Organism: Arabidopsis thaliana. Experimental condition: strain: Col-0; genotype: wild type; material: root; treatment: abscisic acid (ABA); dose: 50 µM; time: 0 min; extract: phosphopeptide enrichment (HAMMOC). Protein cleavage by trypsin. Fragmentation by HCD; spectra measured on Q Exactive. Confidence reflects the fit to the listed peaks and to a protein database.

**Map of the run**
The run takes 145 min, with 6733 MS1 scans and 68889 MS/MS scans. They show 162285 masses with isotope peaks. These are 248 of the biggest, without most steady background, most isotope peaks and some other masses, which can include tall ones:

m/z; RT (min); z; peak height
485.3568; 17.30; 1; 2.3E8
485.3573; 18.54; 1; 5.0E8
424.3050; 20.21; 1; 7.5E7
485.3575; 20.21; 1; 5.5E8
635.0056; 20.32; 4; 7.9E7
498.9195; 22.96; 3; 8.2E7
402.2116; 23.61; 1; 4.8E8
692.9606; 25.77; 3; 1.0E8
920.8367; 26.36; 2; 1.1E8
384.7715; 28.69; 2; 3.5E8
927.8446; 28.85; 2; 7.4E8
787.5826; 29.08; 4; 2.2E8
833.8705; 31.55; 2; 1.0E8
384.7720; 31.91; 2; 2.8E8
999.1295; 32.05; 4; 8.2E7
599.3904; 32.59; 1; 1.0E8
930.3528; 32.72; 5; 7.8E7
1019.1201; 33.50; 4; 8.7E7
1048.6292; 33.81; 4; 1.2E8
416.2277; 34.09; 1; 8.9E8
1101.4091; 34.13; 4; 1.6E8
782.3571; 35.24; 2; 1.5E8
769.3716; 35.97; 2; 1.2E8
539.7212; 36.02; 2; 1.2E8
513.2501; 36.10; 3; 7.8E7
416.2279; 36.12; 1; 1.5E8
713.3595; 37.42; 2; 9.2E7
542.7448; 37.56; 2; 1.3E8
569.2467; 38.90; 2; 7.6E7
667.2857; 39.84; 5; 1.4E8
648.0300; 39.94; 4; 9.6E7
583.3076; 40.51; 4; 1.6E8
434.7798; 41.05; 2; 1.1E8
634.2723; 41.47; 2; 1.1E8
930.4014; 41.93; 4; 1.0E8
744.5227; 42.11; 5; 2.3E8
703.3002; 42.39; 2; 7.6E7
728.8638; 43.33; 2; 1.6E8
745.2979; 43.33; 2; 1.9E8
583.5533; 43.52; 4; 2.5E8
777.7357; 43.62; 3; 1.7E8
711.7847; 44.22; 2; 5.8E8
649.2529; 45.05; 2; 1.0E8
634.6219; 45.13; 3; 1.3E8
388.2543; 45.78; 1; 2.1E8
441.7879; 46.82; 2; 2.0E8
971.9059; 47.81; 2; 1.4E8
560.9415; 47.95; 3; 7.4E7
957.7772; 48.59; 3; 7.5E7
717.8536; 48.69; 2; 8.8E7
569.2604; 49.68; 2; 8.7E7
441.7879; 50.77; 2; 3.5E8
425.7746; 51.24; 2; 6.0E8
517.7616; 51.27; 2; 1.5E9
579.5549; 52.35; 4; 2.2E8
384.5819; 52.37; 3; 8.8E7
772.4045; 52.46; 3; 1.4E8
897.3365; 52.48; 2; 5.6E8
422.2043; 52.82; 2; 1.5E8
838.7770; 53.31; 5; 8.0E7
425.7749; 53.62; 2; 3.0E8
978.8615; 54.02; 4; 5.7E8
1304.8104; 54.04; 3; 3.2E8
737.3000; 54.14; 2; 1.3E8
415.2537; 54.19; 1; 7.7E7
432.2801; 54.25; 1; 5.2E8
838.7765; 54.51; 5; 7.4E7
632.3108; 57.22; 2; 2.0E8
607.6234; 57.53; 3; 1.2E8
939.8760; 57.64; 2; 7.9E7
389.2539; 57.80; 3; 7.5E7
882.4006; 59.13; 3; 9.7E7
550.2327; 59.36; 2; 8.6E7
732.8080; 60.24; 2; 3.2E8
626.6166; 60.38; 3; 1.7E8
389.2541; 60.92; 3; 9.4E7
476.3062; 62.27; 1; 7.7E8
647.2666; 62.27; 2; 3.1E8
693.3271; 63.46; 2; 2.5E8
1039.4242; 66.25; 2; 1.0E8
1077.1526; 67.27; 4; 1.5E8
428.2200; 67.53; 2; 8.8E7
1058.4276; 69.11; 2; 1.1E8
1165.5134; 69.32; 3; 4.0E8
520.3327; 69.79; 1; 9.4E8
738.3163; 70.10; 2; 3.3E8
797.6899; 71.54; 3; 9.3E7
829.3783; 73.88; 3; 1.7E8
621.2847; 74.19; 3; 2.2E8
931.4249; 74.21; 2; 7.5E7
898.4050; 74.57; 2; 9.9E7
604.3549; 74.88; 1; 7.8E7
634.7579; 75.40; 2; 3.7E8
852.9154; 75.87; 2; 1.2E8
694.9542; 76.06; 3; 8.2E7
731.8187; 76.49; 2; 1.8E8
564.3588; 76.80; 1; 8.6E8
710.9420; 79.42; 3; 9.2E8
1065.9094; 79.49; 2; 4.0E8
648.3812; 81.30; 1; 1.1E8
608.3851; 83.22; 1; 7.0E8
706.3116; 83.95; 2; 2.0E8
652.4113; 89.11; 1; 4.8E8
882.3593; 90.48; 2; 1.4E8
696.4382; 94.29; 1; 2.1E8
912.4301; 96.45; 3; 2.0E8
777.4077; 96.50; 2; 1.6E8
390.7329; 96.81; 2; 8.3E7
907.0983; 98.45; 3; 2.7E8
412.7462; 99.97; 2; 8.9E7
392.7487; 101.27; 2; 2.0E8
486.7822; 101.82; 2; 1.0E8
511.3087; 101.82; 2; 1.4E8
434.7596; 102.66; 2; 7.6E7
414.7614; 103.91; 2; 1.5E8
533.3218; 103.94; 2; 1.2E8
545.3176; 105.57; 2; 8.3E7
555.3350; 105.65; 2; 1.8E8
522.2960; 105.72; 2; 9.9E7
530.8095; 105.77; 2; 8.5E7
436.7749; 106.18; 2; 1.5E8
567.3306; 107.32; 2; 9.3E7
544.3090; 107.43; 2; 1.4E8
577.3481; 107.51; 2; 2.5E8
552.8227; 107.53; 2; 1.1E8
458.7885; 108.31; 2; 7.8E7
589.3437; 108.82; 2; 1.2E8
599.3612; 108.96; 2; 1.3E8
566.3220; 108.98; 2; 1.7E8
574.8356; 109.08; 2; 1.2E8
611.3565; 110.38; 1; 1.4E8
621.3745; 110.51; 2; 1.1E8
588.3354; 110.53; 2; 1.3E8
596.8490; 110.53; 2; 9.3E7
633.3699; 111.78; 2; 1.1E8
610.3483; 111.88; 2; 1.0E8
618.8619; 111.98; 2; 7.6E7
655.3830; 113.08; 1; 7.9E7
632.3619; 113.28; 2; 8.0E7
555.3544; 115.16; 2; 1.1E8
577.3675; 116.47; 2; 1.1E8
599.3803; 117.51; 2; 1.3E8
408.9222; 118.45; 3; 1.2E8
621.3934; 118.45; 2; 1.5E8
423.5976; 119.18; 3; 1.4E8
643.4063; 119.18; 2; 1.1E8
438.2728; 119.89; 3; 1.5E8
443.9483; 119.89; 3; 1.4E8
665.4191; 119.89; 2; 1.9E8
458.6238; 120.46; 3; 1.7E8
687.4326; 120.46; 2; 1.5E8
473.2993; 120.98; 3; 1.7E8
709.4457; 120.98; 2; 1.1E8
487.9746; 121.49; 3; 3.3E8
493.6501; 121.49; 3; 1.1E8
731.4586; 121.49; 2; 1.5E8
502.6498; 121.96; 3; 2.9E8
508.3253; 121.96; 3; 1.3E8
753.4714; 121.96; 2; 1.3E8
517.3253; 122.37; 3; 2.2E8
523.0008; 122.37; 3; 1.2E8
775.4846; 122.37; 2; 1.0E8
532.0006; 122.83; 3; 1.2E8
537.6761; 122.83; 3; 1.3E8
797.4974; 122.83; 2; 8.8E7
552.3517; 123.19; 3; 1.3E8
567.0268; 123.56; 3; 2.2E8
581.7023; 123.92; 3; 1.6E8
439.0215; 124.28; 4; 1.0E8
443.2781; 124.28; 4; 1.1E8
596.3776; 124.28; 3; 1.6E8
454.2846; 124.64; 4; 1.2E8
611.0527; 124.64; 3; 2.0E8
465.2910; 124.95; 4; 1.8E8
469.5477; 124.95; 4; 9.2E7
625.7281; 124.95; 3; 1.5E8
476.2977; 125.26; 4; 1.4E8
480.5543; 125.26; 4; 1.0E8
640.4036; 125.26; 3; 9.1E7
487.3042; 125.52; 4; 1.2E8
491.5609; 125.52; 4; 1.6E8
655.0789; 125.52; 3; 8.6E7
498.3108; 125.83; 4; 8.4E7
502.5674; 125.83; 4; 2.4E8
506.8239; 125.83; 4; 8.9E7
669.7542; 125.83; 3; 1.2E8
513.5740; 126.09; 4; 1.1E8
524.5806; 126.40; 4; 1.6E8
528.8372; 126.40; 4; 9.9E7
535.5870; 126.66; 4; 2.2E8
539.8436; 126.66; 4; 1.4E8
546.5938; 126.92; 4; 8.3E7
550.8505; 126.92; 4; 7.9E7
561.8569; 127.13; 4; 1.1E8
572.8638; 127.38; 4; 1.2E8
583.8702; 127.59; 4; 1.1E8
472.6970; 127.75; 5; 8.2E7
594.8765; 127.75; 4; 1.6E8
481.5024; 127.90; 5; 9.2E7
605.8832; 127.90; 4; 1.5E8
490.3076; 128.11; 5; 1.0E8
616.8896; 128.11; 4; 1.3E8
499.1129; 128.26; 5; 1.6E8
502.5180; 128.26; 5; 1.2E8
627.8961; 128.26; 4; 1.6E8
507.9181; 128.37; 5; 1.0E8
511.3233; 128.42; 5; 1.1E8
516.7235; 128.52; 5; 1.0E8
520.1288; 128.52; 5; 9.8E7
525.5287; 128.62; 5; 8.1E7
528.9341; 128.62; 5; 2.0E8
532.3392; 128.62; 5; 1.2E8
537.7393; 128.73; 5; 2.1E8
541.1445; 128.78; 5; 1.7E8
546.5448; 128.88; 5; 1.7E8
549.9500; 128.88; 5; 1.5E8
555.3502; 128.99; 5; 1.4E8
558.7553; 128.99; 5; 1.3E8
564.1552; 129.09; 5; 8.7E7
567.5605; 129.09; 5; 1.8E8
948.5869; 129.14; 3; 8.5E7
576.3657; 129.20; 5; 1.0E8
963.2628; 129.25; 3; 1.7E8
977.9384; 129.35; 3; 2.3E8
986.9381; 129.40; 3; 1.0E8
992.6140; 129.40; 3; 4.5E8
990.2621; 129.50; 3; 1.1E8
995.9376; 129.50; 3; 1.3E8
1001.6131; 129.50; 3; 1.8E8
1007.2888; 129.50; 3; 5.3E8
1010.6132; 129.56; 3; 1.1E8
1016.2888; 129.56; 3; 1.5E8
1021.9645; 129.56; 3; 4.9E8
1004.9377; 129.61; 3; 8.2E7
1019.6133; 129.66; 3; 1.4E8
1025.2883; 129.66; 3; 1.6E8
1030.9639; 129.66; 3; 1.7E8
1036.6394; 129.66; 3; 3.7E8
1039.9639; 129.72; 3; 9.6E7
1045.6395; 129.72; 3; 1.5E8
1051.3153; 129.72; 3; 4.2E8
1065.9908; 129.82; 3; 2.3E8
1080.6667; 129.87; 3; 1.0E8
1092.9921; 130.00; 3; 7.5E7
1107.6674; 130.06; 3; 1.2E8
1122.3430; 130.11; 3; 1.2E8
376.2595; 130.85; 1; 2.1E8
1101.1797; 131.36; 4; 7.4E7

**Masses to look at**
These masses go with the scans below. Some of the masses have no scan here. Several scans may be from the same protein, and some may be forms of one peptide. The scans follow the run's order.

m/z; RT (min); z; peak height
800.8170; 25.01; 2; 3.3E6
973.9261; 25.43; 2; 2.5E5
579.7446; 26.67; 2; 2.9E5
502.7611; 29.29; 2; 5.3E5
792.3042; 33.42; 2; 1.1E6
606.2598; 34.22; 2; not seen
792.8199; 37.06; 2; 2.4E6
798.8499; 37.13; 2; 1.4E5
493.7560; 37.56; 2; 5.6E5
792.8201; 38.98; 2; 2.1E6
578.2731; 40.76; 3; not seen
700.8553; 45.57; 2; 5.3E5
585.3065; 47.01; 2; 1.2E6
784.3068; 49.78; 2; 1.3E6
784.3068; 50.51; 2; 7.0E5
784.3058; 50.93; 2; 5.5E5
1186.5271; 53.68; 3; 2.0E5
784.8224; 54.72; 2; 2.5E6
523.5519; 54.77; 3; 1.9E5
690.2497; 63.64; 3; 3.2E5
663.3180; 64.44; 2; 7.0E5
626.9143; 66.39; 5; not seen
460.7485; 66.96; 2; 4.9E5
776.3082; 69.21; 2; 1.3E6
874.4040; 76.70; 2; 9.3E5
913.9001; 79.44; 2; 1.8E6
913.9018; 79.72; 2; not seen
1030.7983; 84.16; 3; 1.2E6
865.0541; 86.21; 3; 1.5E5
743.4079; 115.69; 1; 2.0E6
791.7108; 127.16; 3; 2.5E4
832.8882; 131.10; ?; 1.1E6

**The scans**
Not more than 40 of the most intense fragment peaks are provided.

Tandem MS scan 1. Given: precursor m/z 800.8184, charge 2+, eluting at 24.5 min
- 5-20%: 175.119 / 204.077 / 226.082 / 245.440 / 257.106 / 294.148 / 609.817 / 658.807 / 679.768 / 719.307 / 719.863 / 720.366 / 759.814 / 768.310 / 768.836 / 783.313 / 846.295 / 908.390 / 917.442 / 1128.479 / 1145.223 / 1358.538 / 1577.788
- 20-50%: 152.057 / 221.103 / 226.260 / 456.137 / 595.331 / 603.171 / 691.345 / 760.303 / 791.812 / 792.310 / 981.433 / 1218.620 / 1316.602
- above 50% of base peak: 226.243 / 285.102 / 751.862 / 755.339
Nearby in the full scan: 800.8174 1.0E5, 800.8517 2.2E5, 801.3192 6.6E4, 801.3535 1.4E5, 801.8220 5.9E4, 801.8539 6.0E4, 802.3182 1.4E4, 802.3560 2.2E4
Putative IDs:
  QNDDM(+15.99)PEPSNYM(+15.99)K - 90%
Peak identities:
294.148: y2
755.339: y6
981.433: y8
1128.479: y9
1358.538: y11
679.768: y11^2
846.295: b7
691.345: y6-CH4SO
917.442: y8-CH4SO
226.082: b2-NH3
456.137: b4-NH3
603.171: b5-NH3
791.812: p-H2O^2
792.310: p-NH3^2

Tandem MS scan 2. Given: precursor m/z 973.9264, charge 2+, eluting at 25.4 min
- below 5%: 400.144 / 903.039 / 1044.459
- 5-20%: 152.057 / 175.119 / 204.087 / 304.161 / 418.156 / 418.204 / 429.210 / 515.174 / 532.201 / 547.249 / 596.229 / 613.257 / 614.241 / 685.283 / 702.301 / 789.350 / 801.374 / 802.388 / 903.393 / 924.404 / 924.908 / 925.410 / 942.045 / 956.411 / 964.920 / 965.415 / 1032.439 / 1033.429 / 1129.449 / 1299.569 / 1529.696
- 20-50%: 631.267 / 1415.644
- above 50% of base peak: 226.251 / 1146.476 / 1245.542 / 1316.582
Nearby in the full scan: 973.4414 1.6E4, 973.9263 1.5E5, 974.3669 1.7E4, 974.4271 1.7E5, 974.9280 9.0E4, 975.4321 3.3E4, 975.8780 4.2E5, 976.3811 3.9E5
Putative IDs:
  SDSGANVAVNENNQENER - 99%
Peak identities:
175.119: y1
304.161: y2
418.204: y3
547.249: y4
789.350: y6
903.393: y7
1032.439: y8
1146.476: y9
1245.542: y10
1316.582: y11
1415.644: y12
1529.696: y13
418.156: b5
532.201: b6
631.267: b7
702.301: b8
801.374: b9
1044.459: b11
1129.449: y9-NH3
1299.569: y11-NH3
400.144: b5-H2O
515.174: b6-NH3
613.257: b7-H2O
614.241: b7-NH3
685.283: b8-NH3
964.920: p-H2O^2
965.415: p-NH3^2

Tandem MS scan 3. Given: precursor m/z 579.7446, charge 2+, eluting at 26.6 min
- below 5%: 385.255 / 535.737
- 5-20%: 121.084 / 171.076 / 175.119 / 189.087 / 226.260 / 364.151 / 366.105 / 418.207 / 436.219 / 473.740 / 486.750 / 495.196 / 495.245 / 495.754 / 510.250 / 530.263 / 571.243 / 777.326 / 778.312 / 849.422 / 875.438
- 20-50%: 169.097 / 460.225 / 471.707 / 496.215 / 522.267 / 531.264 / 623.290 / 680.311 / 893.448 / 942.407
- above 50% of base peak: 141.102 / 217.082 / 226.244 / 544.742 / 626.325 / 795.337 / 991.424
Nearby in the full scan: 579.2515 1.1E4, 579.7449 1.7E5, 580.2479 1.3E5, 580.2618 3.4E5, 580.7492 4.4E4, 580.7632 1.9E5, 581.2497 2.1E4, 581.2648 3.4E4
Putative IDs:
  TDFN(+0.98)GYGNNR - 99%
Peak identities:
175.119: y1
460.225: y4
623.290: y5
680.311: y6
795.337: y7
942.407: y8
471.707: y8^2
217.082: b2
364.151: b3
778.312: y7-NH3
189.087: a2

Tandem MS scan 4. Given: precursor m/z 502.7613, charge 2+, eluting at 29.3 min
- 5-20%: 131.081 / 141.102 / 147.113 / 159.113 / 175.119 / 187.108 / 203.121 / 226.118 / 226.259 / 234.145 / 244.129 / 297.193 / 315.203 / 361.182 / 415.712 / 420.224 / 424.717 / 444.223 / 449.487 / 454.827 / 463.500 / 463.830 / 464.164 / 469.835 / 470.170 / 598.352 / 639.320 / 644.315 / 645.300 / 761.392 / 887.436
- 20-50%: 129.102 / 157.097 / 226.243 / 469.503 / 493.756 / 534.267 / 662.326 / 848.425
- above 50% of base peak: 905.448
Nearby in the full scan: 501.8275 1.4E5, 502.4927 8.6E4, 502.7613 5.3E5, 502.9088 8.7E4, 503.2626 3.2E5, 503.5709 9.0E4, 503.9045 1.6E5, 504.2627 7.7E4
Putative IDs:
  VGSVQNWSK - 99%
Peak identities:
147.113: y1
234.145: y2
420.224: y3
534.267: y4
662.326: y5
761.392: y6
848.425: y7
424.717: y7^2
905.448: y8
157.097: b2
244.129: b3
644.315: y5-H2O
645.300: y5-NH3
415.712: y7-H2O^2
887.436: y8-H2O
444.223: y8-H2O^2
226.118: b3-H2O
129.102: a2
493.756: p-H2O^2
159.113: int(SV-CO)
187.108: int(SV)

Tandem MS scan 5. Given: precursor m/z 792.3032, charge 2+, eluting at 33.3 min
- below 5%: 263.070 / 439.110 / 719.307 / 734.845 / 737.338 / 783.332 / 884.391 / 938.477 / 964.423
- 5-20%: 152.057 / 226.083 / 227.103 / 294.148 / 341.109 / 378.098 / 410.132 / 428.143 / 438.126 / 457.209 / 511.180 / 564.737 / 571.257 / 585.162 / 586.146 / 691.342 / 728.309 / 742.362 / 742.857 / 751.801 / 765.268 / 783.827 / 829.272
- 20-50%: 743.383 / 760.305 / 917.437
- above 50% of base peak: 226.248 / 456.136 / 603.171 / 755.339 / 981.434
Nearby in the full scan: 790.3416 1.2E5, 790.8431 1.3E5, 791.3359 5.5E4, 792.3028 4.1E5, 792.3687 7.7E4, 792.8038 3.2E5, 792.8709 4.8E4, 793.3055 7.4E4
Compared with scan 1, this peptide measures about 17.03 Da lighter. Shared peaks include scan 1's y2, y6 and y8. Moved by the same mass: scan 1's b7 to 829.272.
Putative IDs:
  (-17.03)-QNDDM(+15.99)PEPSNYM(+15.99)K - 99%
Peak identities:
294.148: y2
457.209: y3
571.257: y4
755.339: y6
884.391: y7
981.434: y8
564.737: y9^2
226.083: b2
341.109: b3
456.136: b4
603.171: b5
829.272: b7
691.342: y6-CH4SO
917.437: y8-CH4SO
438.126: b4-H2O
439.110: b4-NH3
585.162: b5-H2O
586.146: b5-NH3
765.268: b7-CH4SO
428.143: a4
760.305: p-CH4SO^2
227.103: int(PE)
263.070: int(DM(+15.99))
378.098: int(DDM(+15.99))

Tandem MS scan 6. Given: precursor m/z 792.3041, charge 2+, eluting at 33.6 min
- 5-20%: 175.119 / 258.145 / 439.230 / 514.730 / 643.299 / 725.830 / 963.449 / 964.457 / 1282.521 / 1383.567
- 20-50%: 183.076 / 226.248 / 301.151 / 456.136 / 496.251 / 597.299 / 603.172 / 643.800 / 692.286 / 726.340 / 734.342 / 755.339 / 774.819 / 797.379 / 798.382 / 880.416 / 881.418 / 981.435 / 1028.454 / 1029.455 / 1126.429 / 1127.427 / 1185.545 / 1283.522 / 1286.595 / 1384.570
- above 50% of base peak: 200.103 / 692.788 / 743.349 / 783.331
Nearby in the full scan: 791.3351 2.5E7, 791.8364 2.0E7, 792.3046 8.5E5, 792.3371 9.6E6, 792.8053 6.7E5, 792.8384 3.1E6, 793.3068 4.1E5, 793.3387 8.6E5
The same precursor as scan 5 and at about the same time. The peaks in common include that scan's b4, b5, y6 and y8.
Putative IDs:
  (-17.03)-QNDDM(+15.99)PEPSNYM(+15.99)K - 90%
Peak identities:
755.339: y6
981.435: y8
456.136: b4
603.172: b5

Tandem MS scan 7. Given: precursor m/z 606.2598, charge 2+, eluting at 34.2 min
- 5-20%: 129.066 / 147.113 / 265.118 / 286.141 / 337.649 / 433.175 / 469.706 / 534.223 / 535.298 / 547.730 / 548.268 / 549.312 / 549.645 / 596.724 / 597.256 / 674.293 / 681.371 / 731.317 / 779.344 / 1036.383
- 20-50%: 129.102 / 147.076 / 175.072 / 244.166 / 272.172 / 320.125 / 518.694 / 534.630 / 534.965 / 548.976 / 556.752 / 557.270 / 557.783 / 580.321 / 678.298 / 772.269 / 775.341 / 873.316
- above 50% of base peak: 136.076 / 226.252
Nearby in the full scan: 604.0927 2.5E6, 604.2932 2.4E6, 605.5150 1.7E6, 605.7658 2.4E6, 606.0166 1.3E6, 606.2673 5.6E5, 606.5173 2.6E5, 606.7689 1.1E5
Putative IDs:
  GDLM(+15.99)TPAAS(+79.97)PR - 90%
Peak identities:
272.172: y2
678.298: y6
779.344: y7
286.141: b3
433.175: b4
534.223: b5
580.321: y6-H3PO4
681.371: y7-H3PO4
557.270: p-H3PO4^2
597.256: p-H2O^2

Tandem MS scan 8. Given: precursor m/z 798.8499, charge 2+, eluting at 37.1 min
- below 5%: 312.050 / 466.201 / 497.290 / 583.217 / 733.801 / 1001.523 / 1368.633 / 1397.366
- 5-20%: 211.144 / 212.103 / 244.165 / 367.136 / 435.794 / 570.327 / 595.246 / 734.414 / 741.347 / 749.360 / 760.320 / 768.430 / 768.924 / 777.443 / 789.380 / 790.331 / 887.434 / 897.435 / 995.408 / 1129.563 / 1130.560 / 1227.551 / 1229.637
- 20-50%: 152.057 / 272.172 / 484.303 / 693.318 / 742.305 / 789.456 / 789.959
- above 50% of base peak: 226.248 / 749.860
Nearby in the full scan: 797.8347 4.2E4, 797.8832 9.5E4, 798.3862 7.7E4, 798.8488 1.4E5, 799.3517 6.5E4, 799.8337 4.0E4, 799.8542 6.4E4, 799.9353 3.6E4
Putative IDs: none found

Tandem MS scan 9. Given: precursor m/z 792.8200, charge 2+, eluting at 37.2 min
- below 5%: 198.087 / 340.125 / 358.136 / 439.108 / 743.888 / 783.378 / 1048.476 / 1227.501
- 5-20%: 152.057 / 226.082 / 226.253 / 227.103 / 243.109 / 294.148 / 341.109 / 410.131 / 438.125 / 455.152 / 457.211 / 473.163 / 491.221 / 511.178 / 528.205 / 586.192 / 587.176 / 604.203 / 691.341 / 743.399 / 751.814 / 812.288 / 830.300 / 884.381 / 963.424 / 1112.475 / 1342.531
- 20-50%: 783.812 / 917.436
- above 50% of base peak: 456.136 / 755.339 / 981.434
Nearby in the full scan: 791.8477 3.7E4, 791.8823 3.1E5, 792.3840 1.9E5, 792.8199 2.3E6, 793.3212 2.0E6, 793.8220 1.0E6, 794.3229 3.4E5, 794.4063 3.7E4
Against scan 1, the neutral mass is about 16.00 Da lighter. The peaks in common include that scan's y2, y6 and y8. Shifted by that mass: scan 1's b7 to 830.300, y9 to 1112.475, y11 to 1342.531.
Putative IDs:
  QNDDMPEPSNYM(+15.99)K - 99%
Peak identities:
294.148: y2
457.211: y3
755.339: y6
884.381: y7
981.434: y8
491.221: y8^2
1112.475: y9
1227.501: y10
1342.531: y11
243.109: b2
358.136: b3
473.163: b4
604.203: b5
830.300: b7
691.341: y6-CH4SO
917.436: y8-CH4SO
963.424: y8-H2O
1048.476: y9-CH4SO
226.082: b2-NH3
340.125: b3-H2O
341.109: b3-NH3
455.152: b4-H2O
456.136: b4-NH3
586.192: b5-H2O
587.176: b5-NH3
812.288: b7-H2O
783.812: p-H2O^2
227.103: int(PE)

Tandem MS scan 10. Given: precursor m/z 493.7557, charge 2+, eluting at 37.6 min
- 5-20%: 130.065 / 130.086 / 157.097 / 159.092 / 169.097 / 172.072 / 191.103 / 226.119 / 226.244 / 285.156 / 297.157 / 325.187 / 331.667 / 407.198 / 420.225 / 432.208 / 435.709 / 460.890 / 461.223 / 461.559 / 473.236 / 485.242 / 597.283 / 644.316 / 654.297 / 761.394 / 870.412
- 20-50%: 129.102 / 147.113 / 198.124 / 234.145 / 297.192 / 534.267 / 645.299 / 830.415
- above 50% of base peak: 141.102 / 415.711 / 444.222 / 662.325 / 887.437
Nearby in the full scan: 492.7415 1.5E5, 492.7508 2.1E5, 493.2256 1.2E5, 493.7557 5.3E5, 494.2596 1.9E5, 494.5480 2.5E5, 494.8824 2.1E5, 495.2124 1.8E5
Relative to scan 4, this peptide measures about 18.01 Da lighter. Shared peaks include scan 4's b2, y1, y2, y3, y4, y5 and y6. Shifted by that mass, divided by the ion's charge: that scan's b3 to 226.119, y7 to 830.415, y7^2 to 415.711, y8 to 887.437.
Putative IDs:
  VGS(-18.01)VQNWSK - 90%
Peak identities:
147.113: y1
234.145: y2
420.225: y3
534.267: y4
662.325: y5
331.667: y5^2
761.394: y6
830.415: y7
415.711: y7^2
887.437: y8
444.222: y8^2
157.097: b2
226.119: b3
325.187: b4
130.086: y1-NH3
644.316: y5-H2O
645.299: y5-NH3
407.198: y7-NH3^2
870.412: y8-NH3
435.709: y8-NH3^2
129.102: a2
198.124: a3
297.192: a4
485.242: p-NH3^2
141.102: int(S(-18.01)V-CO)
169.097: int(S(-18.01)V)
297.157: int(S(-18.01)VQ)
159.092: imm. W

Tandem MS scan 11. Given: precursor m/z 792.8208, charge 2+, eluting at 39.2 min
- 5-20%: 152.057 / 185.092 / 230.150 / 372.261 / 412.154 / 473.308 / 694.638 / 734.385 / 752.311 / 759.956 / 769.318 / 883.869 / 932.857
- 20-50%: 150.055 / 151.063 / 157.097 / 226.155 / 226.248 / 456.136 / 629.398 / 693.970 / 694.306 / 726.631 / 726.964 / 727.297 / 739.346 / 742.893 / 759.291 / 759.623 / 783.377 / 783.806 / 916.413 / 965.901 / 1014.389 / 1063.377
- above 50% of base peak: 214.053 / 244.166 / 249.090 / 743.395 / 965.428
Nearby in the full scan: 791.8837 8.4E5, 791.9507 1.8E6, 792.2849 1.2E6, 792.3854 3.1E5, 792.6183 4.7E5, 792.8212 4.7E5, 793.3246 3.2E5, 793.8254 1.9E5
Putative IDs:
  QNDDM(+15.99)PEPSNYMK - 60%
  something else - 40%
Peak identities:
739.346: y6
965.428: y8
456.136: b4-NH3
783.806: p-H2O^2

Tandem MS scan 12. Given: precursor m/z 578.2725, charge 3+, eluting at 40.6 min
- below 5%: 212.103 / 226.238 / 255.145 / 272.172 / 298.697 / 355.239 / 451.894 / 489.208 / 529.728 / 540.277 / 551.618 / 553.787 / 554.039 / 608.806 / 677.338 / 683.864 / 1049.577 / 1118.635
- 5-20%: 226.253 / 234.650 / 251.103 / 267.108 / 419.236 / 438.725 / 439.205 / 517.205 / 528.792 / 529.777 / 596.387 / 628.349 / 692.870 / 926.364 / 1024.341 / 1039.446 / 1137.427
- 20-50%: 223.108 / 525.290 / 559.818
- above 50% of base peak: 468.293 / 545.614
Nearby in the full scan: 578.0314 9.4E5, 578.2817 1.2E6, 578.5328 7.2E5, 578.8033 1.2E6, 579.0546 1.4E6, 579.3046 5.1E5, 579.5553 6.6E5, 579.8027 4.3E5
Putative IDs:
  SYEHPS(+79.97)NELKPVPR - 99%
Peak identities:
272.172: y2
468.293: y4
234.650: y4^2
596.387: y5
298.697: y5^2
355.239: y6^2
608.806: y10^2
677.338: y11^2
451.894: y11^3
251.103: b2
517.205: b4
1024.341: b8
1137.427: b9
255.145: y2-NH3
1118.635: y10-H3PO4
559.818: y10-H3PO4^2
628.349: y11-H3PO4^2
692.870: y12-H3PO4^2
926.364: b8-H3PO4
1039.446: b9-H3PO4
223.108: a2
489.208: a4
545.614: p-H3PO4^3
267.108: int(EH)

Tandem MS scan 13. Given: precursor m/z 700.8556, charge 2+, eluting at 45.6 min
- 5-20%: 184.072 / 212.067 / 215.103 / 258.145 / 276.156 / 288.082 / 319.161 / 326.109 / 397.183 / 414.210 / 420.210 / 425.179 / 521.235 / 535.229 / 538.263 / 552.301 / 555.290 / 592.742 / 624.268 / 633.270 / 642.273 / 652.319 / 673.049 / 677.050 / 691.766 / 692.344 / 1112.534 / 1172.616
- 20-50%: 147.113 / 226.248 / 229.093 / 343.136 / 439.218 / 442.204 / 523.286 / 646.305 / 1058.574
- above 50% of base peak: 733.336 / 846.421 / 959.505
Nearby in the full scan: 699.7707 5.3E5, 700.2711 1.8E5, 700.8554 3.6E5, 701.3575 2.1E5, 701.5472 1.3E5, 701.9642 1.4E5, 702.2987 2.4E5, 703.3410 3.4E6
Putative IDs:
  NNNVLISPETGDK - 99%
Peak identities:
147.113: y1
319.161: y3
420.210: y4
646.305: y6
733.336: y7
846.421: y8
959.505: y9
1058.574: y10
1172.616: y11
229.093: b2
343.136: b3
442.204: b4
555.290: b5
212.067: b2-NH3
326.109: b3-NH3
425.179: b4-NH3
538.263: b5-NH3
414.210: a4
692.344: p-NH3^2

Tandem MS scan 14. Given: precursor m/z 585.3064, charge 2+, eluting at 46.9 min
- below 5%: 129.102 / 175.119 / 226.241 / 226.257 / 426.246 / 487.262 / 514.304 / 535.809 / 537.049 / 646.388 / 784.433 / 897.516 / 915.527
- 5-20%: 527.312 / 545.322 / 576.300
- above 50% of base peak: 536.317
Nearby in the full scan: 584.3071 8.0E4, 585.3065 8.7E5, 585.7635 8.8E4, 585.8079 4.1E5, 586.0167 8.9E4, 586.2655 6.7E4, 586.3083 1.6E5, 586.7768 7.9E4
Putative IDs:
  RTVS(+79.97)ASSLIR - 65%
  RT(+79.97)VSASSLIR - 20%
Peak identities (top candidate):
175.119: y1
646.388: y6
915.527: y9-H3PO4
426.246: b4-H3PO4
784.433: b8-H3PO4
897.516: b9-H3PO4
536.317: p-H3PO4^2
576.300: p-H2O^2

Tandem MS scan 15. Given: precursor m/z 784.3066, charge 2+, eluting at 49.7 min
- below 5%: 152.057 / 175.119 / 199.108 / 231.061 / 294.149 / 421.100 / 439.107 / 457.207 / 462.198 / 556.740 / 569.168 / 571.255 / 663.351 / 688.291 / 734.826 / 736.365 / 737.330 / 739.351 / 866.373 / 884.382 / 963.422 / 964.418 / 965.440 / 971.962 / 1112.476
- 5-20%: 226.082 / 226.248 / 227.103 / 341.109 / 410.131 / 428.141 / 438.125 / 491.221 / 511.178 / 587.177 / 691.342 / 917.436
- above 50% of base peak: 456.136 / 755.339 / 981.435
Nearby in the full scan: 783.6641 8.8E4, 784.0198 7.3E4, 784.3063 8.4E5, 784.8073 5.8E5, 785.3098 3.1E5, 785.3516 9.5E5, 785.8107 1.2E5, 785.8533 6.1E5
Relative to scan 5, this peptide measures about 15.99 Da lighter. Shared peaks include that scan's b3, b4, y2, y3, y4, y6, y7 and y8. Moved by the same mass, divided by the ion's charge: that scan's b5 to 587.177, y9^2 to 556.740.
Putative IDs:
  (-17.03)-QNDDMPEPSNYM(+15.99)K - 99%
Peak identities:
294.149: y2
457.207: y3
571.255: y4
755.339: y6
884.382: y7
981.435: y8
491.221: y8^2
1112.476: y9
556.740: y9^2
226.082: b2
341.109: b3
456.136: b4
587.177: b5
691.342: y6-CH4SO
737.330: y6-H2O
866.373: y7-H2O
917.436: y8-CH4SO
963.422: y8-H2O
438.125: b4-H2O
439.107: b4-NH3
569.168: b5-H2O
428.141: a4
199.108: int(PE-CO)
227.103: int(PE)
231.061: int(DD)
462.198: int(PSNY)
688.291: int(PEPSNY)
964.418: y8-H2O M+1

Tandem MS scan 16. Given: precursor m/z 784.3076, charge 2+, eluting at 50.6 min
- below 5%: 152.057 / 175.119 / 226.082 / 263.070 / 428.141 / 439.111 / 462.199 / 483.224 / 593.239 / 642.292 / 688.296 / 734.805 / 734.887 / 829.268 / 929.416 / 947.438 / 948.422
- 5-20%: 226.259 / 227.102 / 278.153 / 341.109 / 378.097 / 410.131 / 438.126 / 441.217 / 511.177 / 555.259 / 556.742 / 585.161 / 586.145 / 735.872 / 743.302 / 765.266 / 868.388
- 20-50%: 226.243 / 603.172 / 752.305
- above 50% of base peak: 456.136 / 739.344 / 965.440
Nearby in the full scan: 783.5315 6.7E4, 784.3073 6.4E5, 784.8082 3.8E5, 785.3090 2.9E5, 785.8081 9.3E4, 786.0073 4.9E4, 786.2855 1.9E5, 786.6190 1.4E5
Same precursor as scan 15. A modification may sit on another residue here, which would move the fragments between the two sites. Shared peaks include scan 15's b2, b3, b4 and y9^2.
Putative IDs:
  (-17.03)-QNDDM(+15.99)PEPSNYMK - 99%
Peak identities:
278.153: y2
441.217: y3
555.259: y4
642.292: y5
739.344: y6
868.388: y7
965.440: y8
483.224: y8^2
556.742: y9^2
226.082: b2
341.109: b3
456.136: b4
603.172: b5
829.268: b7
947.438: y8-H2O
948.422: y8-NH3
438.126: b4-H2O
439.111: b4-NH3
585.161: b5-H2O
586.145: b5-NH3
765.266: b7-CH4SO
428.141: a4
752.305: p-CH4SO^2
227.102: int(PE)
263.070: int(DM(+15.99))
378.097: int(DDM(+15.99))
462.199: int(PSNY)
593.239: int(PSNYM)
688.296: int(PEPSNY)

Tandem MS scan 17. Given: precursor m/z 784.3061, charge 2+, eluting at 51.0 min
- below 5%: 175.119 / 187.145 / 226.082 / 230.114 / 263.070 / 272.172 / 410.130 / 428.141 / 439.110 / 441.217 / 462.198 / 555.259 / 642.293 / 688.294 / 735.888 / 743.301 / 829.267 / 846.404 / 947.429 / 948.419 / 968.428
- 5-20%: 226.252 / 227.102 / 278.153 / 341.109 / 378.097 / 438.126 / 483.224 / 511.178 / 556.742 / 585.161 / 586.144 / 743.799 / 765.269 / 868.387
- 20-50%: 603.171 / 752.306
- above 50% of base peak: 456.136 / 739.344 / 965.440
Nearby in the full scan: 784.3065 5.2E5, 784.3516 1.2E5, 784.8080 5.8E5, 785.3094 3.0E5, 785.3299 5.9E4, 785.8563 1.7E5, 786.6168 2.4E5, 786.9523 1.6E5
Same precursor as scan 15. A modification may sit on another residue here, which would move the fragments between the two sites. The peaks in common include scan 15's b2, b3, b4 and y9^2.
Putative IDs:
  (-17.03)-QNDDM(+15.99)PEPSNYMK - 99%
Peak identities:
278.153: y2
441.217: y3
555.259: y4
642.293: y5
739.344: y6
868.387: y7
965.440: y8
483.224: y8^2
556.742: y9^2
226.082: b2
341.109: b3
456.136: b4
603.171: b5
829.267: b7
947.429: y8-H2O
948.419: y8-NH3
438.126: b4-H2O
439.110: b4-NH3
585.161: b5-H2O
586.144: b5-NH3
765.269: b7-CH4SO
428.141: a4
752.306: p-CH4SO^2
227.102: int(PE)
263.070: int(DM(+15.99))
378.097: int(DDM(+15.99))
462.198: int(PSNY)
688.294: int(PEPSNY)

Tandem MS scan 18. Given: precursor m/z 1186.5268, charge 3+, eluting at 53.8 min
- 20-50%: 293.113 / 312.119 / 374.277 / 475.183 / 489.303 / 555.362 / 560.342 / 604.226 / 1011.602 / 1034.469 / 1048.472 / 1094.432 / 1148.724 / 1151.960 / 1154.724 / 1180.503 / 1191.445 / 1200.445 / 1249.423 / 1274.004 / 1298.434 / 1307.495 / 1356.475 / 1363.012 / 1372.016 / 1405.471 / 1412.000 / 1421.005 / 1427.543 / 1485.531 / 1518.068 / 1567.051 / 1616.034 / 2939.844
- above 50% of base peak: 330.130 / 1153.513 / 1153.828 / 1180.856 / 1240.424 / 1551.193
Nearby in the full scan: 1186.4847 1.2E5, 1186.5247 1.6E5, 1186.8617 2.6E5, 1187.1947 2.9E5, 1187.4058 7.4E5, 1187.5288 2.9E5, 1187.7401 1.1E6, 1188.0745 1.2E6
Putative IDs:
  (+42.01)-ATNEPEHEHRDEEEAGANEDEDTGAQVAPIVR - 60%
  something else - 40%
Peak identities:
555.362: y5
1011.602: y10
1094.432: b19^2
1151.960: b20^2
1274.004: b22^2
312.119: b3-NH3
1180.503: p-H2O^3
1180.856: p-NH3^3
330.130: int(EEA)

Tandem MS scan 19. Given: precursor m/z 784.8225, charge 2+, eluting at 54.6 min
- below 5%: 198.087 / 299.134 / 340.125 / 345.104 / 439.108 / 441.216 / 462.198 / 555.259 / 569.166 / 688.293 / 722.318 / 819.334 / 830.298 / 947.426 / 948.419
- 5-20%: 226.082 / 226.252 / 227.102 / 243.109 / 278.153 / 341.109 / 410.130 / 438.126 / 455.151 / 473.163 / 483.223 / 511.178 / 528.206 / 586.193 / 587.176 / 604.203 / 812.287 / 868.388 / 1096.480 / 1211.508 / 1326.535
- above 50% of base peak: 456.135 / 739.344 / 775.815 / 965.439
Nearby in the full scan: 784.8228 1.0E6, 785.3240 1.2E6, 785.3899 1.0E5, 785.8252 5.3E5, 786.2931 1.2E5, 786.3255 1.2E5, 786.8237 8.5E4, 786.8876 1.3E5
Against scan 9, this peptide measures about 16.00 Da lighter. Recurring here: that scan's b2, b4, b5 and b7. Moved by the same mass: that scan's y2 to 278.153, y3 to 441.216, y6 to 739.344, y7 to 868.388, y8 to 965.439.
Putative IDs:
  QNDDMPEPSNYMK - 99%
Peak identities:
278.153: y2
441.216: y3
555.259: y4
739.344: y6
868.388: y7
965.439: y8
483.223: y8^2
1096.480: y9
1211.508: y10
1326.535: y11
243.109: b2
473.163: b4
604.203: b5
830.298: b7
722.318: y6-NH3
947.426: y8-H2O
948.419: y8-NH3
226.082: b2-NH3
340.125: b3-H2O
341.109: b3-NH3
455.151: b4-H2O
456.135: b4-NH3
586.193: b5-H2O
587.176: b5-NH3
812.287: b7-H2O
775.815: p-H2O^2
227.102: int(PE)
299.134: int(PSN)
345.104: int(NDD)
462.198: int(PSNY)
688.293: int(PEPSNY)

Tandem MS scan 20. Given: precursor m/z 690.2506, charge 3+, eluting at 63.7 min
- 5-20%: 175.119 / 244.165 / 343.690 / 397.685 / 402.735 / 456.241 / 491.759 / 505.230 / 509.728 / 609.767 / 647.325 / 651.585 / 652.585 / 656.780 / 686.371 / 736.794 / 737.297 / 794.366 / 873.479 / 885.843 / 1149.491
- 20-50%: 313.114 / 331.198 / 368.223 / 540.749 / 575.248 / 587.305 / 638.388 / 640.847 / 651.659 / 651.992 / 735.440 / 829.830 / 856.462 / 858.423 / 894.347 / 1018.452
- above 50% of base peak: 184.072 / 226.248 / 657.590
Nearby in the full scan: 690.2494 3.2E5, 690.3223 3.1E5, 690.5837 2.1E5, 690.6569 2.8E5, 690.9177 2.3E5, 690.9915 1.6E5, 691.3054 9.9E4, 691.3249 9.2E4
Putative IDs:
  S(+79.97)GGEGEC(+57.02)YMC(+57.02)GDVGHFAR - 99%
Peak identities:
175.119: y1
587.305: y5
686.371: y6
343.690: y6^2
858.423: y8
1018.452: y9
509.728: y9^2
1149.491: y10
575.248: y10^2
656.780: y11^2
736.794: y12^2
829.830: y14^2
894.347: y15^2
885.843: y15-NH3^2
184.072: b3-H3PO4
313.114: b4-H3PO4
657.590: p-H3PO4^3
737.297: y12^2 M+1

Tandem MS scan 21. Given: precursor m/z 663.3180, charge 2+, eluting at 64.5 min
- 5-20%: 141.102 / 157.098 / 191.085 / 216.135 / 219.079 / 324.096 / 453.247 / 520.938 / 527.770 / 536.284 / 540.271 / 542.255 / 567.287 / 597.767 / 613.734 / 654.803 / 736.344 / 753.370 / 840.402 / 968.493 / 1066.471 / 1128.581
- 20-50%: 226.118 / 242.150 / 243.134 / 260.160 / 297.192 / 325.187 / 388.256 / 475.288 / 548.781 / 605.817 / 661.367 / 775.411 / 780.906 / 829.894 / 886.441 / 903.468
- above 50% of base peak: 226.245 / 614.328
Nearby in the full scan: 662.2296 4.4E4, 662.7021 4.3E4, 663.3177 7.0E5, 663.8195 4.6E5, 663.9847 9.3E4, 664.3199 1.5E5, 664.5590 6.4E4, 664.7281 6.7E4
Putative IDs:
  VGS(+79.97)VQNWSKQI - 99%
Peak identities:
260.160: y2
388.256: y3
475.288: y4
661.367: y5
775.411: y6
903.468: y7
157.098: b2
324.096: b3
1066.471: b9
597.767: b10^2
242.150: y2-H2O
243.134: y2-NH3
886.441: y7-NH3
536.284: y9-H3PO4^2
1128.581: y10-H3PO4
226.118: b3-H3PO4
325.187: b4-H3PO4
453.247: b5-H3PO4
567.287: b6-H3PO4
753.370: b7-H3PO4
840.402: b8-H3PO4
968.493: b9-H3PO4
548.781: b10-H3PO4^2
614.328: p-H3PO4^2
654.803: p-NH3^2
216.135: int(SK)

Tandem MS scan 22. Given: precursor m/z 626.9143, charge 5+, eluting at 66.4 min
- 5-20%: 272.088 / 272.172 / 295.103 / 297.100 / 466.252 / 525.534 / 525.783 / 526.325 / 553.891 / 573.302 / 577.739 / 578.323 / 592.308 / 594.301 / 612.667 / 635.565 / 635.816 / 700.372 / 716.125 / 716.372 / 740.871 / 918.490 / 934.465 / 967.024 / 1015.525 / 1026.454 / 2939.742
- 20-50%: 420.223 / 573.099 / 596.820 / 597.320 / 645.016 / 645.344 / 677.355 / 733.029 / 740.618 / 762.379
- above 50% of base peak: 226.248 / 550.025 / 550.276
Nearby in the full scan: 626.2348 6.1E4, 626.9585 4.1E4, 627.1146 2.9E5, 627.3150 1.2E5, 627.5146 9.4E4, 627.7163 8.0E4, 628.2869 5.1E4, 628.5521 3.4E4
Putative IDs:
  TAPPPQPSSAPS(+79.97)PPPQIHAPPGQLPHPHGR - 60%
  something else - 40%
Peak identities:
466.252: y4
700.372: y6
596.820: y11^2
918.490: y17^2
612.667: y17^3
967.024: y18^2
645.016: y18^3
733.029: y20^3
592.308: b6
934.465: b10
597.320: y11^2 M+1

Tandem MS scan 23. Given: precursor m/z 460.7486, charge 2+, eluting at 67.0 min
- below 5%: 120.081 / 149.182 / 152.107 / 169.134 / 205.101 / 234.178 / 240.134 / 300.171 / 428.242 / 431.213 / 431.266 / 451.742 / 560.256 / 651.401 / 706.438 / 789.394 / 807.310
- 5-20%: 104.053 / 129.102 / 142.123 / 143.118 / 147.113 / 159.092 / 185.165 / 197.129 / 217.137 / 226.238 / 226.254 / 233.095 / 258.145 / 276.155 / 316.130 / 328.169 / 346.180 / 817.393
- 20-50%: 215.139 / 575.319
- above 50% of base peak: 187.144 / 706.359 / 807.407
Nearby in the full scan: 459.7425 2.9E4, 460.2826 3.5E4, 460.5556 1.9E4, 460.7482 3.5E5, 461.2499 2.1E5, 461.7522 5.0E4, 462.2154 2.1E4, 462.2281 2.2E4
Putative IDs:
  ITMIWEK - 85%
  something else - 15%
Peak identities:
147.113: y1
276.155: y2
575.319: y4
706.359: y5
807.407: y6
215.139: b2
346.180: b3
129.102: y1-H2O
258.145: y2-H2O
789.394: y6-H2O
197.129: b2-H2O
328.169: b3-H2O
187.144: a2
451.742: p-H2O^2
205.101: int(TM-CO)
233.095: int(TM)
300.171: int(IW)
316.130: int(WE)
431.213: int(MIW)
560.256: int(MIWE)
104.053: imm. M
159.092: imm. W

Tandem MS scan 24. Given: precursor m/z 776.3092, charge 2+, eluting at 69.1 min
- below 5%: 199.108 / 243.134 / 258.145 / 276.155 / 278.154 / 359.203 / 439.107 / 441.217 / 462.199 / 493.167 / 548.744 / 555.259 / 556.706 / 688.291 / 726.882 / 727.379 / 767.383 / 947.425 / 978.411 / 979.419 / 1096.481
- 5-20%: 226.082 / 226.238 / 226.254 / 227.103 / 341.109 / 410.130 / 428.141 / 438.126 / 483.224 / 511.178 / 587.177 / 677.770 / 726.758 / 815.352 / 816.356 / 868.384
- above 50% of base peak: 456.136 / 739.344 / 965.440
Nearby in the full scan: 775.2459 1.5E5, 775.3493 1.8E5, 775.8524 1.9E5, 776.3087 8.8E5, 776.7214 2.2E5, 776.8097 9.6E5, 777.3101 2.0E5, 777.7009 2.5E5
Against scan 17, this peptide measures about 15.99 Da lighter. Shared peaks include that scan's b4, y2, y3, y4, y6, y7, y8 and y8^2. Shifted by that mass, divided by the ion's charge: scan 17's b5 to 587.177, y9^2 to 548.744.
Putative IDs:
  (-17.03)-QNDDMPEPSNYMK - 99%
Peak identities:
278.154: y2
441.217: y3
555.259: y4
739.344: y6
868.384: y7
965.440: y8
483.224: y8^2
1096.481: y9
548.744: y9^2
226.082: b2
341.109: b3
456.136: b4
587.177: b5
947.425: y8-H2O
438.126: b4-H2O
439.107: b4-NH3
428.141: a4
199.108: int(PE-CO)
227.103: int(PE)
462.199: int(PSNY)
688.291: int(PEPSNY)

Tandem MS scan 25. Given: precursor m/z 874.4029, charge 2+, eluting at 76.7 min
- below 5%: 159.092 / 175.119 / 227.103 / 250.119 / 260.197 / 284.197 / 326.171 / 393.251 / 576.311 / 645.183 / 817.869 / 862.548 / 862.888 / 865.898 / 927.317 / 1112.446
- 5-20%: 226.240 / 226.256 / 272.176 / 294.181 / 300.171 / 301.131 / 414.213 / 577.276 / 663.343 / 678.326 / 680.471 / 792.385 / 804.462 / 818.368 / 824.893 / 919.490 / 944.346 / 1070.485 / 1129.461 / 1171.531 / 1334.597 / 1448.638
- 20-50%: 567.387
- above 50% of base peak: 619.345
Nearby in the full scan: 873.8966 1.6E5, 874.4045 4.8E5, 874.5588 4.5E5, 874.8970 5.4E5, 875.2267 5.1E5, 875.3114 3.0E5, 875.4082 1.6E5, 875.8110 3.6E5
Putative IDs:
  IWNYTC(+47.98)DGKPEVFK - 90%
Peak identities:
294.181: y2
393.251: y3
619.345: y5
804.462: y7
919.490: y8
1070.485: y9
1171.531: y10
1334.597: y11
1448.638: y12
817.869: y13^2
300.171: b2
414.213: b3
577.276: b4
678.326: b5
944.346: b7
1129.461: b9
927.317: b7-NH3
1112.446: b9-NH3
272.176: a2
865.898: p-NH3^2
227.103: int(PE)
301.131: int(WN)
326.171: int(PEV)
159.092: imm. W
818.368: y13^2 M+1

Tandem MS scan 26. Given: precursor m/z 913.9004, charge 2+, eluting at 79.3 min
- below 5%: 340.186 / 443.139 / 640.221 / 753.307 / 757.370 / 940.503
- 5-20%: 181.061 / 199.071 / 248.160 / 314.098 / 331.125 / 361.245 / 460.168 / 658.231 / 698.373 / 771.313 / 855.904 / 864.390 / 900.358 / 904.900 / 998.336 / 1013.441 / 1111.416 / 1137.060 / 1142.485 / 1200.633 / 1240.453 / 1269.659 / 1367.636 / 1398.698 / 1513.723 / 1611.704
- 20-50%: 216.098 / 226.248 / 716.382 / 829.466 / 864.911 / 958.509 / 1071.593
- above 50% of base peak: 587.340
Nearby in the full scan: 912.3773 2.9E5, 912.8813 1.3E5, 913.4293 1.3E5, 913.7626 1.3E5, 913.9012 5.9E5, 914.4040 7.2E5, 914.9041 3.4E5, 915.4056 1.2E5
Putative IDs:
  SQDES(+79.97)ELELEPELTK - 99%
Peak identities:
248.160: y2
361.245: y3
587.340: y5
716.382: y6
829.466: y7
958.509: y8
1071.593: y9
1200.633: y10
1367.636: y11
1611.704: y13
216.098: b2
331.125: b3
460.168: b4
998.336: b8
1111.416: b9
1240.453: b10
698.373: y6-H2O
940.503: y8-H2O
1269.659: y11-H3PO4
1398.698: y12-H3PO4
1513.723: y13-H3PO4
757.370: y13-H3PO4^2
199.071: b2-NH3
314.098: b3-NH3
443.139: b4-NH3
658.231: b6-H3PO4
771.313: b7-H3PO4
900.358: b8-H3PO4
1013.441: b9-H3PO4
1142.485: b10-H3PO4
864.911: p-H3PO4^2
904.900: p-H2O^2
340.186: int(LEP)

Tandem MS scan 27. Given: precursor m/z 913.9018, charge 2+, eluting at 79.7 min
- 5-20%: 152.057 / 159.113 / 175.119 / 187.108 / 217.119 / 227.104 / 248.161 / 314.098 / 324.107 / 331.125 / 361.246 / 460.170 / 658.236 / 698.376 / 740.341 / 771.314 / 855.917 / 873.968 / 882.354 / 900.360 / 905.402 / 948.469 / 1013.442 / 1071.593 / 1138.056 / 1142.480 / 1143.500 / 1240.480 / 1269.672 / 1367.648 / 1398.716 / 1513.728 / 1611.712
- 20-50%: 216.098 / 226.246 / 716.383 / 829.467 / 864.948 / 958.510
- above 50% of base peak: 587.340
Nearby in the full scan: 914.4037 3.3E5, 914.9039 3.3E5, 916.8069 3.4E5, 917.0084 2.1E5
The same precursor as scan 26 and at about the same time. The peaks in common include scan 26's y2, y3, y5, y6, y7, y8, y9 and y13.
Putative IDs:
  SQDES(+79.97)ELELEPELTK - 99%
Peak identities:
248.161: y2
361.246: y3
587.340: y5
716.383: y6
829.467: y7
958.510: y8
1071.593: y9
1611.712: y13
216.098: b2
331.125: b3
460.170: b4
698.376: y6-H2O
1513.728: y13-H3PO4
314.098: b3-NH3
658.236: b6-H3PO4
771.314: b7-H3PO4
900.360: b8-H3PO4
1013.442: b9-H3PO4
1142.480: b10-H3PO4
227.104: int(EP)

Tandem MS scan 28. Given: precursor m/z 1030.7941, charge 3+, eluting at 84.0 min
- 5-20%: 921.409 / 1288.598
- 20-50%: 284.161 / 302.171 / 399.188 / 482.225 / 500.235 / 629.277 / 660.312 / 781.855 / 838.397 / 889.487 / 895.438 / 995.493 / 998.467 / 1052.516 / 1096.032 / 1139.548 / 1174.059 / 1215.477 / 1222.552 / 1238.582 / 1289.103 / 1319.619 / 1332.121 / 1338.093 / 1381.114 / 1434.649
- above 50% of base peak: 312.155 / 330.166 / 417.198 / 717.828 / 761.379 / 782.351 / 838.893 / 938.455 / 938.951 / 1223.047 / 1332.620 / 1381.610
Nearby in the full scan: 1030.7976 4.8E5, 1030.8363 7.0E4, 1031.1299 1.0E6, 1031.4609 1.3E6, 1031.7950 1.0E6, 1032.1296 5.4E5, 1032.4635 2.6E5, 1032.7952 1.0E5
Putative IDs:
  (+42.01)-SSISTESSS(+79.97)NLSLLENGGGGSDKPTAETSR - 50%
  (+42.01)-SSISTESS(+79.97)SNLSLLENGGGGSDKPTAETSR - 25%
  (+42.01)-SSISTES(+79.97)SSNLSLLENGGGGSDKPTAETSR - 15%
  something else - 10%
Peak identities (top candidate):
761.379: y7
1319.619: y14
660.312: y14^2
781.855: y16^2
838.397: y17^2
938.455: y19^2
1222.552: y24^2
1381.114: y27^2
330.166: b3
417.198: b4
1215.477: b11
1288.598: y26-H3PO4^2
1332.121: y27-H3PO4^2
312.155: b3-H2O
399.188: b4-H2O
500.235: b5-H2O
629.277: b6-H2O
302.171: a3
938.951: y19^2 M+1
1223.047: y24^2 M+1
1289.103: y26-H3PO4^2 M+1
1332.620: y27-H3PO4^2 M+1
1381.610: y27^2 M+1

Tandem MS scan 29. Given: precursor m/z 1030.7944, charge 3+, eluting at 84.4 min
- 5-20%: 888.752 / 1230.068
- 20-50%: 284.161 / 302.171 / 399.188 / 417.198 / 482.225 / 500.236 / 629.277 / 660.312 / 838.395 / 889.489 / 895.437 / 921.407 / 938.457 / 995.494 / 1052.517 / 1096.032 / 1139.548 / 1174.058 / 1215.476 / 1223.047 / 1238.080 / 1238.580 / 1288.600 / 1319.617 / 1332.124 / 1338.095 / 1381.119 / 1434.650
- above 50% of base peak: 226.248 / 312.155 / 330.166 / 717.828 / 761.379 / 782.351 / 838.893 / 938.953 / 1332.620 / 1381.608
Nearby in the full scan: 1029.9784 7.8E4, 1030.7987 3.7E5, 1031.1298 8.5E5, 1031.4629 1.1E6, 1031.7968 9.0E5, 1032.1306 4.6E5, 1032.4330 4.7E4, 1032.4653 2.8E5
Putative IDs:
  (+42.01)-SSISTESSS(+79.97)NLSLLENGGGGSDKPTAETSR - 40%
  (+42.01)-SSISTESS(+79.97)SNLSLLENGGGGSDKPTAETSR - 30%
  (+42.01)-SSISTES(+79.97)SSNLSLLENGGGGSDKPTAETSR - 15%
  something else - 15%
Peak identities (top candidate):
761.379: y7
1319.617: y14
660.312: y14^2
838.395: y17^2
938.457: y19^2
1381.119: y27^2
330.166: b3
417.198: b4
1215.476: b11
1238.080: y25-H3PO4^2
1288.600: y26-H3PO4^2
1332.124: y27-H3PO4^2
312.155: b3-H2O
399.188: b4-H2O
500.236: b5-H2O
629.277: b6-H2O
302.171: a3
1238.580: y25-H3PO4^2 M+1
1332.620: y27-H3PO4^2 M+1

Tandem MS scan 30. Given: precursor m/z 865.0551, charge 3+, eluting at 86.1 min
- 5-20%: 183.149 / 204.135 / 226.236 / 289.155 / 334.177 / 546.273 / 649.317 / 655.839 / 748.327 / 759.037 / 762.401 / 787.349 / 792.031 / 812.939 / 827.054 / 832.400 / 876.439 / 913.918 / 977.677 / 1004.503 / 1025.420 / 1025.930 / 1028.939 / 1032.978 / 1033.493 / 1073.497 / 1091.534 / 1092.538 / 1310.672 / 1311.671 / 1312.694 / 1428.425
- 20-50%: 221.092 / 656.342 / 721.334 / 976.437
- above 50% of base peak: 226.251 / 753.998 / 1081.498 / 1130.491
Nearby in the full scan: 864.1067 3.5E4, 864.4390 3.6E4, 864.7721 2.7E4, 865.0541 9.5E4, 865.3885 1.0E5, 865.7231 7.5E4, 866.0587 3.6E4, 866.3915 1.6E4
Putative IDs:
  YGLPLGS(+79.97)FSEDQQSQNLSDKDGK - 50%
  YGLPLGSFS(+79.97)EDQQSQNLSDKDGK - 45%
Peak identities (top candidate):
204.135: y2
649.317: y6
762.401: y7
876.439: y8
1004.503: y9
1091.534: y10
546.273: y10^2
1025.420: y18^2
1130.491: y20^2
753.998: y20^3
221.092: b2
334.177: b3
976.437: y18-H3PO4^2
1032.978: y19-H3PO4^2
1081.498: y20-H3PO4^2
1033.493: b10-H3PO4
832.400: p-H3PO4^3
1025.930: y18^2 M+1
1092.538: y10 M+1

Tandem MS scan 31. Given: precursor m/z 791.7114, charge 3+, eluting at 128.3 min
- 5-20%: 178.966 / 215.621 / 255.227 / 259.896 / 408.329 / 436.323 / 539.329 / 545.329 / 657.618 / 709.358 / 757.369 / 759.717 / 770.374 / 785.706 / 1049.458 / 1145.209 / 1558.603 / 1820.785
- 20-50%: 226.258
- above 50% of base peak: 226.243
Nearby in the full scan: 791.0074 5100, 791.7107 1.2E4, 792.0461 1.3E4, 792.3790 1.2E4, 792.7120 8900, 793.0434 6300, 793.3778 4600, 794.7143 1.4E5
Putative IDs: unidentified

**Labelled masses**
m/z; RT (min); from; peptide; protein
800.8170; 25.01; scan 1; QNDDM(+15.99)PEPSNYM(+15.99)K; MLP328
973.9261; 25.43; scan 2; SDSGANVAVNENNQENER; Nuclear transport factor 2 (NTF2) family protein with RNA binding (RRM-RBD-RNP motifs) domain-containing protein (F4J8X6)
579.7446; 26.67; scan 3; TDFN(+0.98)GYGNNR; Nuclear transport factor 2 (NTF2) family protein with RNA binding (RRM-RBD-RNP motifs) domain-containing protein (F4J8X6)
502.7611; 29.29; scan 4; VGSVQNWSK; Aluminum induced protein with YGL and LRDR motifs (Q9LIL3)
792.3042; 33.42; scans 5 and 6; (-17.03)-QNDDM(+15.99)PEPSNYM(+15.99)K; MLP328
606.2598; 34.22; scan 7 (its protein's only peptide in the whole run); GDLM(+15.99)TPAAS(+79.97)PR; DLAH (A0A178W2K8) (rests on one peptide)
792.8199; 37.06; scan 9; QNDDMPEPSNYM(+15.99)K; MLP328
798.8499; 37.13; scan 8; no label; -
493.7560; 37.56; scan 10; VGS(-18.01)VQNWSK; Aluminum induced protein with YGL and LRDR motifs (Q9LIL3)
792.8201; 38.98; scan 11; QNDDM(+15.99)PEPSNYMK (uncertain); MLP328, if the peptide is right
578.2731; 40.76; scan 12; SYEHPS(+79.97)NELKPVPR; Aluminum induced protein with YGL and LRDR motifs (Q9LIL3)
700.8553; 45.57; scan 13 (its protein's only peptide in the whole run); NNNVLISPETGDK; SPL2 (rests on one peptide)
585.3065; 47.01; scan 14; RTVS(+79.97)ASSLIR (site uncertain); CAX4
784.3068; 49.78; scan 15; (-17.03)-QNDDMPEPSNYM(+15.99)K; MLP328
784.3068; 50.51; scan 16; (-17.03)-QNDDM(+15.99)PEPSNYMK; MLP328
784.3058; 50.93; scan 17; (-17.03)-QNDDM(+15.99)PEPSNYMK; MLP328
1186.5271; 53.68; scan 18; (+42.01)-ATNEPEHEHRDEEEAGANEDEDTGAQVAPIVR (uncertain); RANBP1A, if the peptide is right
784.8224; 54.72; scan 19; QNDDMPEPSNYMK; MLP328
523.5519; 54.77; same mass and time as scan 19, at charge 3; QNDDMPEPSNYMK; MLP328
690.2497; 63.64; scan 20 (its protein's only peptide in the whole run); S(+79.97)GGEGEC(+57.02)YMC(+57.02)GDVGHFAR; CSP3 (rests on one peptide)
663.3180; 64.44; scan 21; VGS(+79.97)VQNWSKQI; Aluminum induced protein with YGL and LRDR motifs (Q9LIL3)
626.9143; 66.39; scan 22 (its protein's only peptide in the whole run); TAPPPQPSSAPS(+79.97)PPPQIHAPPGQLPHPHGR (uncertain); AMC1, if the peptide is right (rests on one peptide)
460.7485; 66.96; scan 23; ITMIWEK; MLP328 (or a close relative)
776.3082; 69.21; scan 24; (-17.03)-QNDDMPEPSNYMK; MLP328
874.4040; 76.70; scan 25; IWNYTC(+47.98)DGKPEVFK; MLP328 (or a close relative)
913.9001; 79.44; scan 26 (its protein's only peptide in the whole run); SQDES(+79.97)ELELEPELTK; hypothetical protein (A0A7G2FF39) (rests on one peptide)
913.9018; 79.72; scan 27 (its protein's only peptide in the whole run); SQDES(+79.97)ELELEPELTK; hypothetical protein (A0A7G2FF39) (rests on one peptide)
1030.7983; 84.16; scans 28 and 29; (+42.01)-SSISTESSS(+79.97)NLSLLENGGGGSDKPTAETSR (site uncertain); CAX4
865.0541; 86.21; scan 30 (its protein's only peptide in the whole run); YGLPLGS(+79.97)FSEDQQSQNLSDKDGK (site uncertain); SMG7 (rests on one peptide)
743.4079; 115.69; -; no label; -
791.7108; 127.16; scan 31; no label; -
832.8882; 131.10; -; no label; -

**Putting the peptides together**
- Scans 1, 5, 6, 9, 15, 16, 17, 19, 23, 24 and 25: 3 peptides of MLP-like protein 328 (MLP328, Q9ZVF3). These scans cover residues 57-70 and 116-135 of its 151 residues. 2 of the peptides could also come from a close relative. Scan 11 may belong here too.
- Scans 2 and 3: 2 peptides of Nuclear transport factor 2 (NTF2) family protein with RNA binding (RRM-RBD-RNP motifs) domain-containing protein (At3g25150, F4J8X6). These scans cover residues 390-407 and 525-534 of its 587 residues.
- Scans 4, 10, 12 and 21: 3 peptides of Aluminum induced protein with YGL and LRDR motifs (At3g22850, Q9LIL3). These scans cover residues 199-212 and 238-248 of its 248 residues.
- Scans 14, 28 and 29: 2 peptides of Vacuolar cation/proton exchanger 4 (CAX4, Q945S5). These scans cover residues 2-31 and 35-44 of its 446 residues.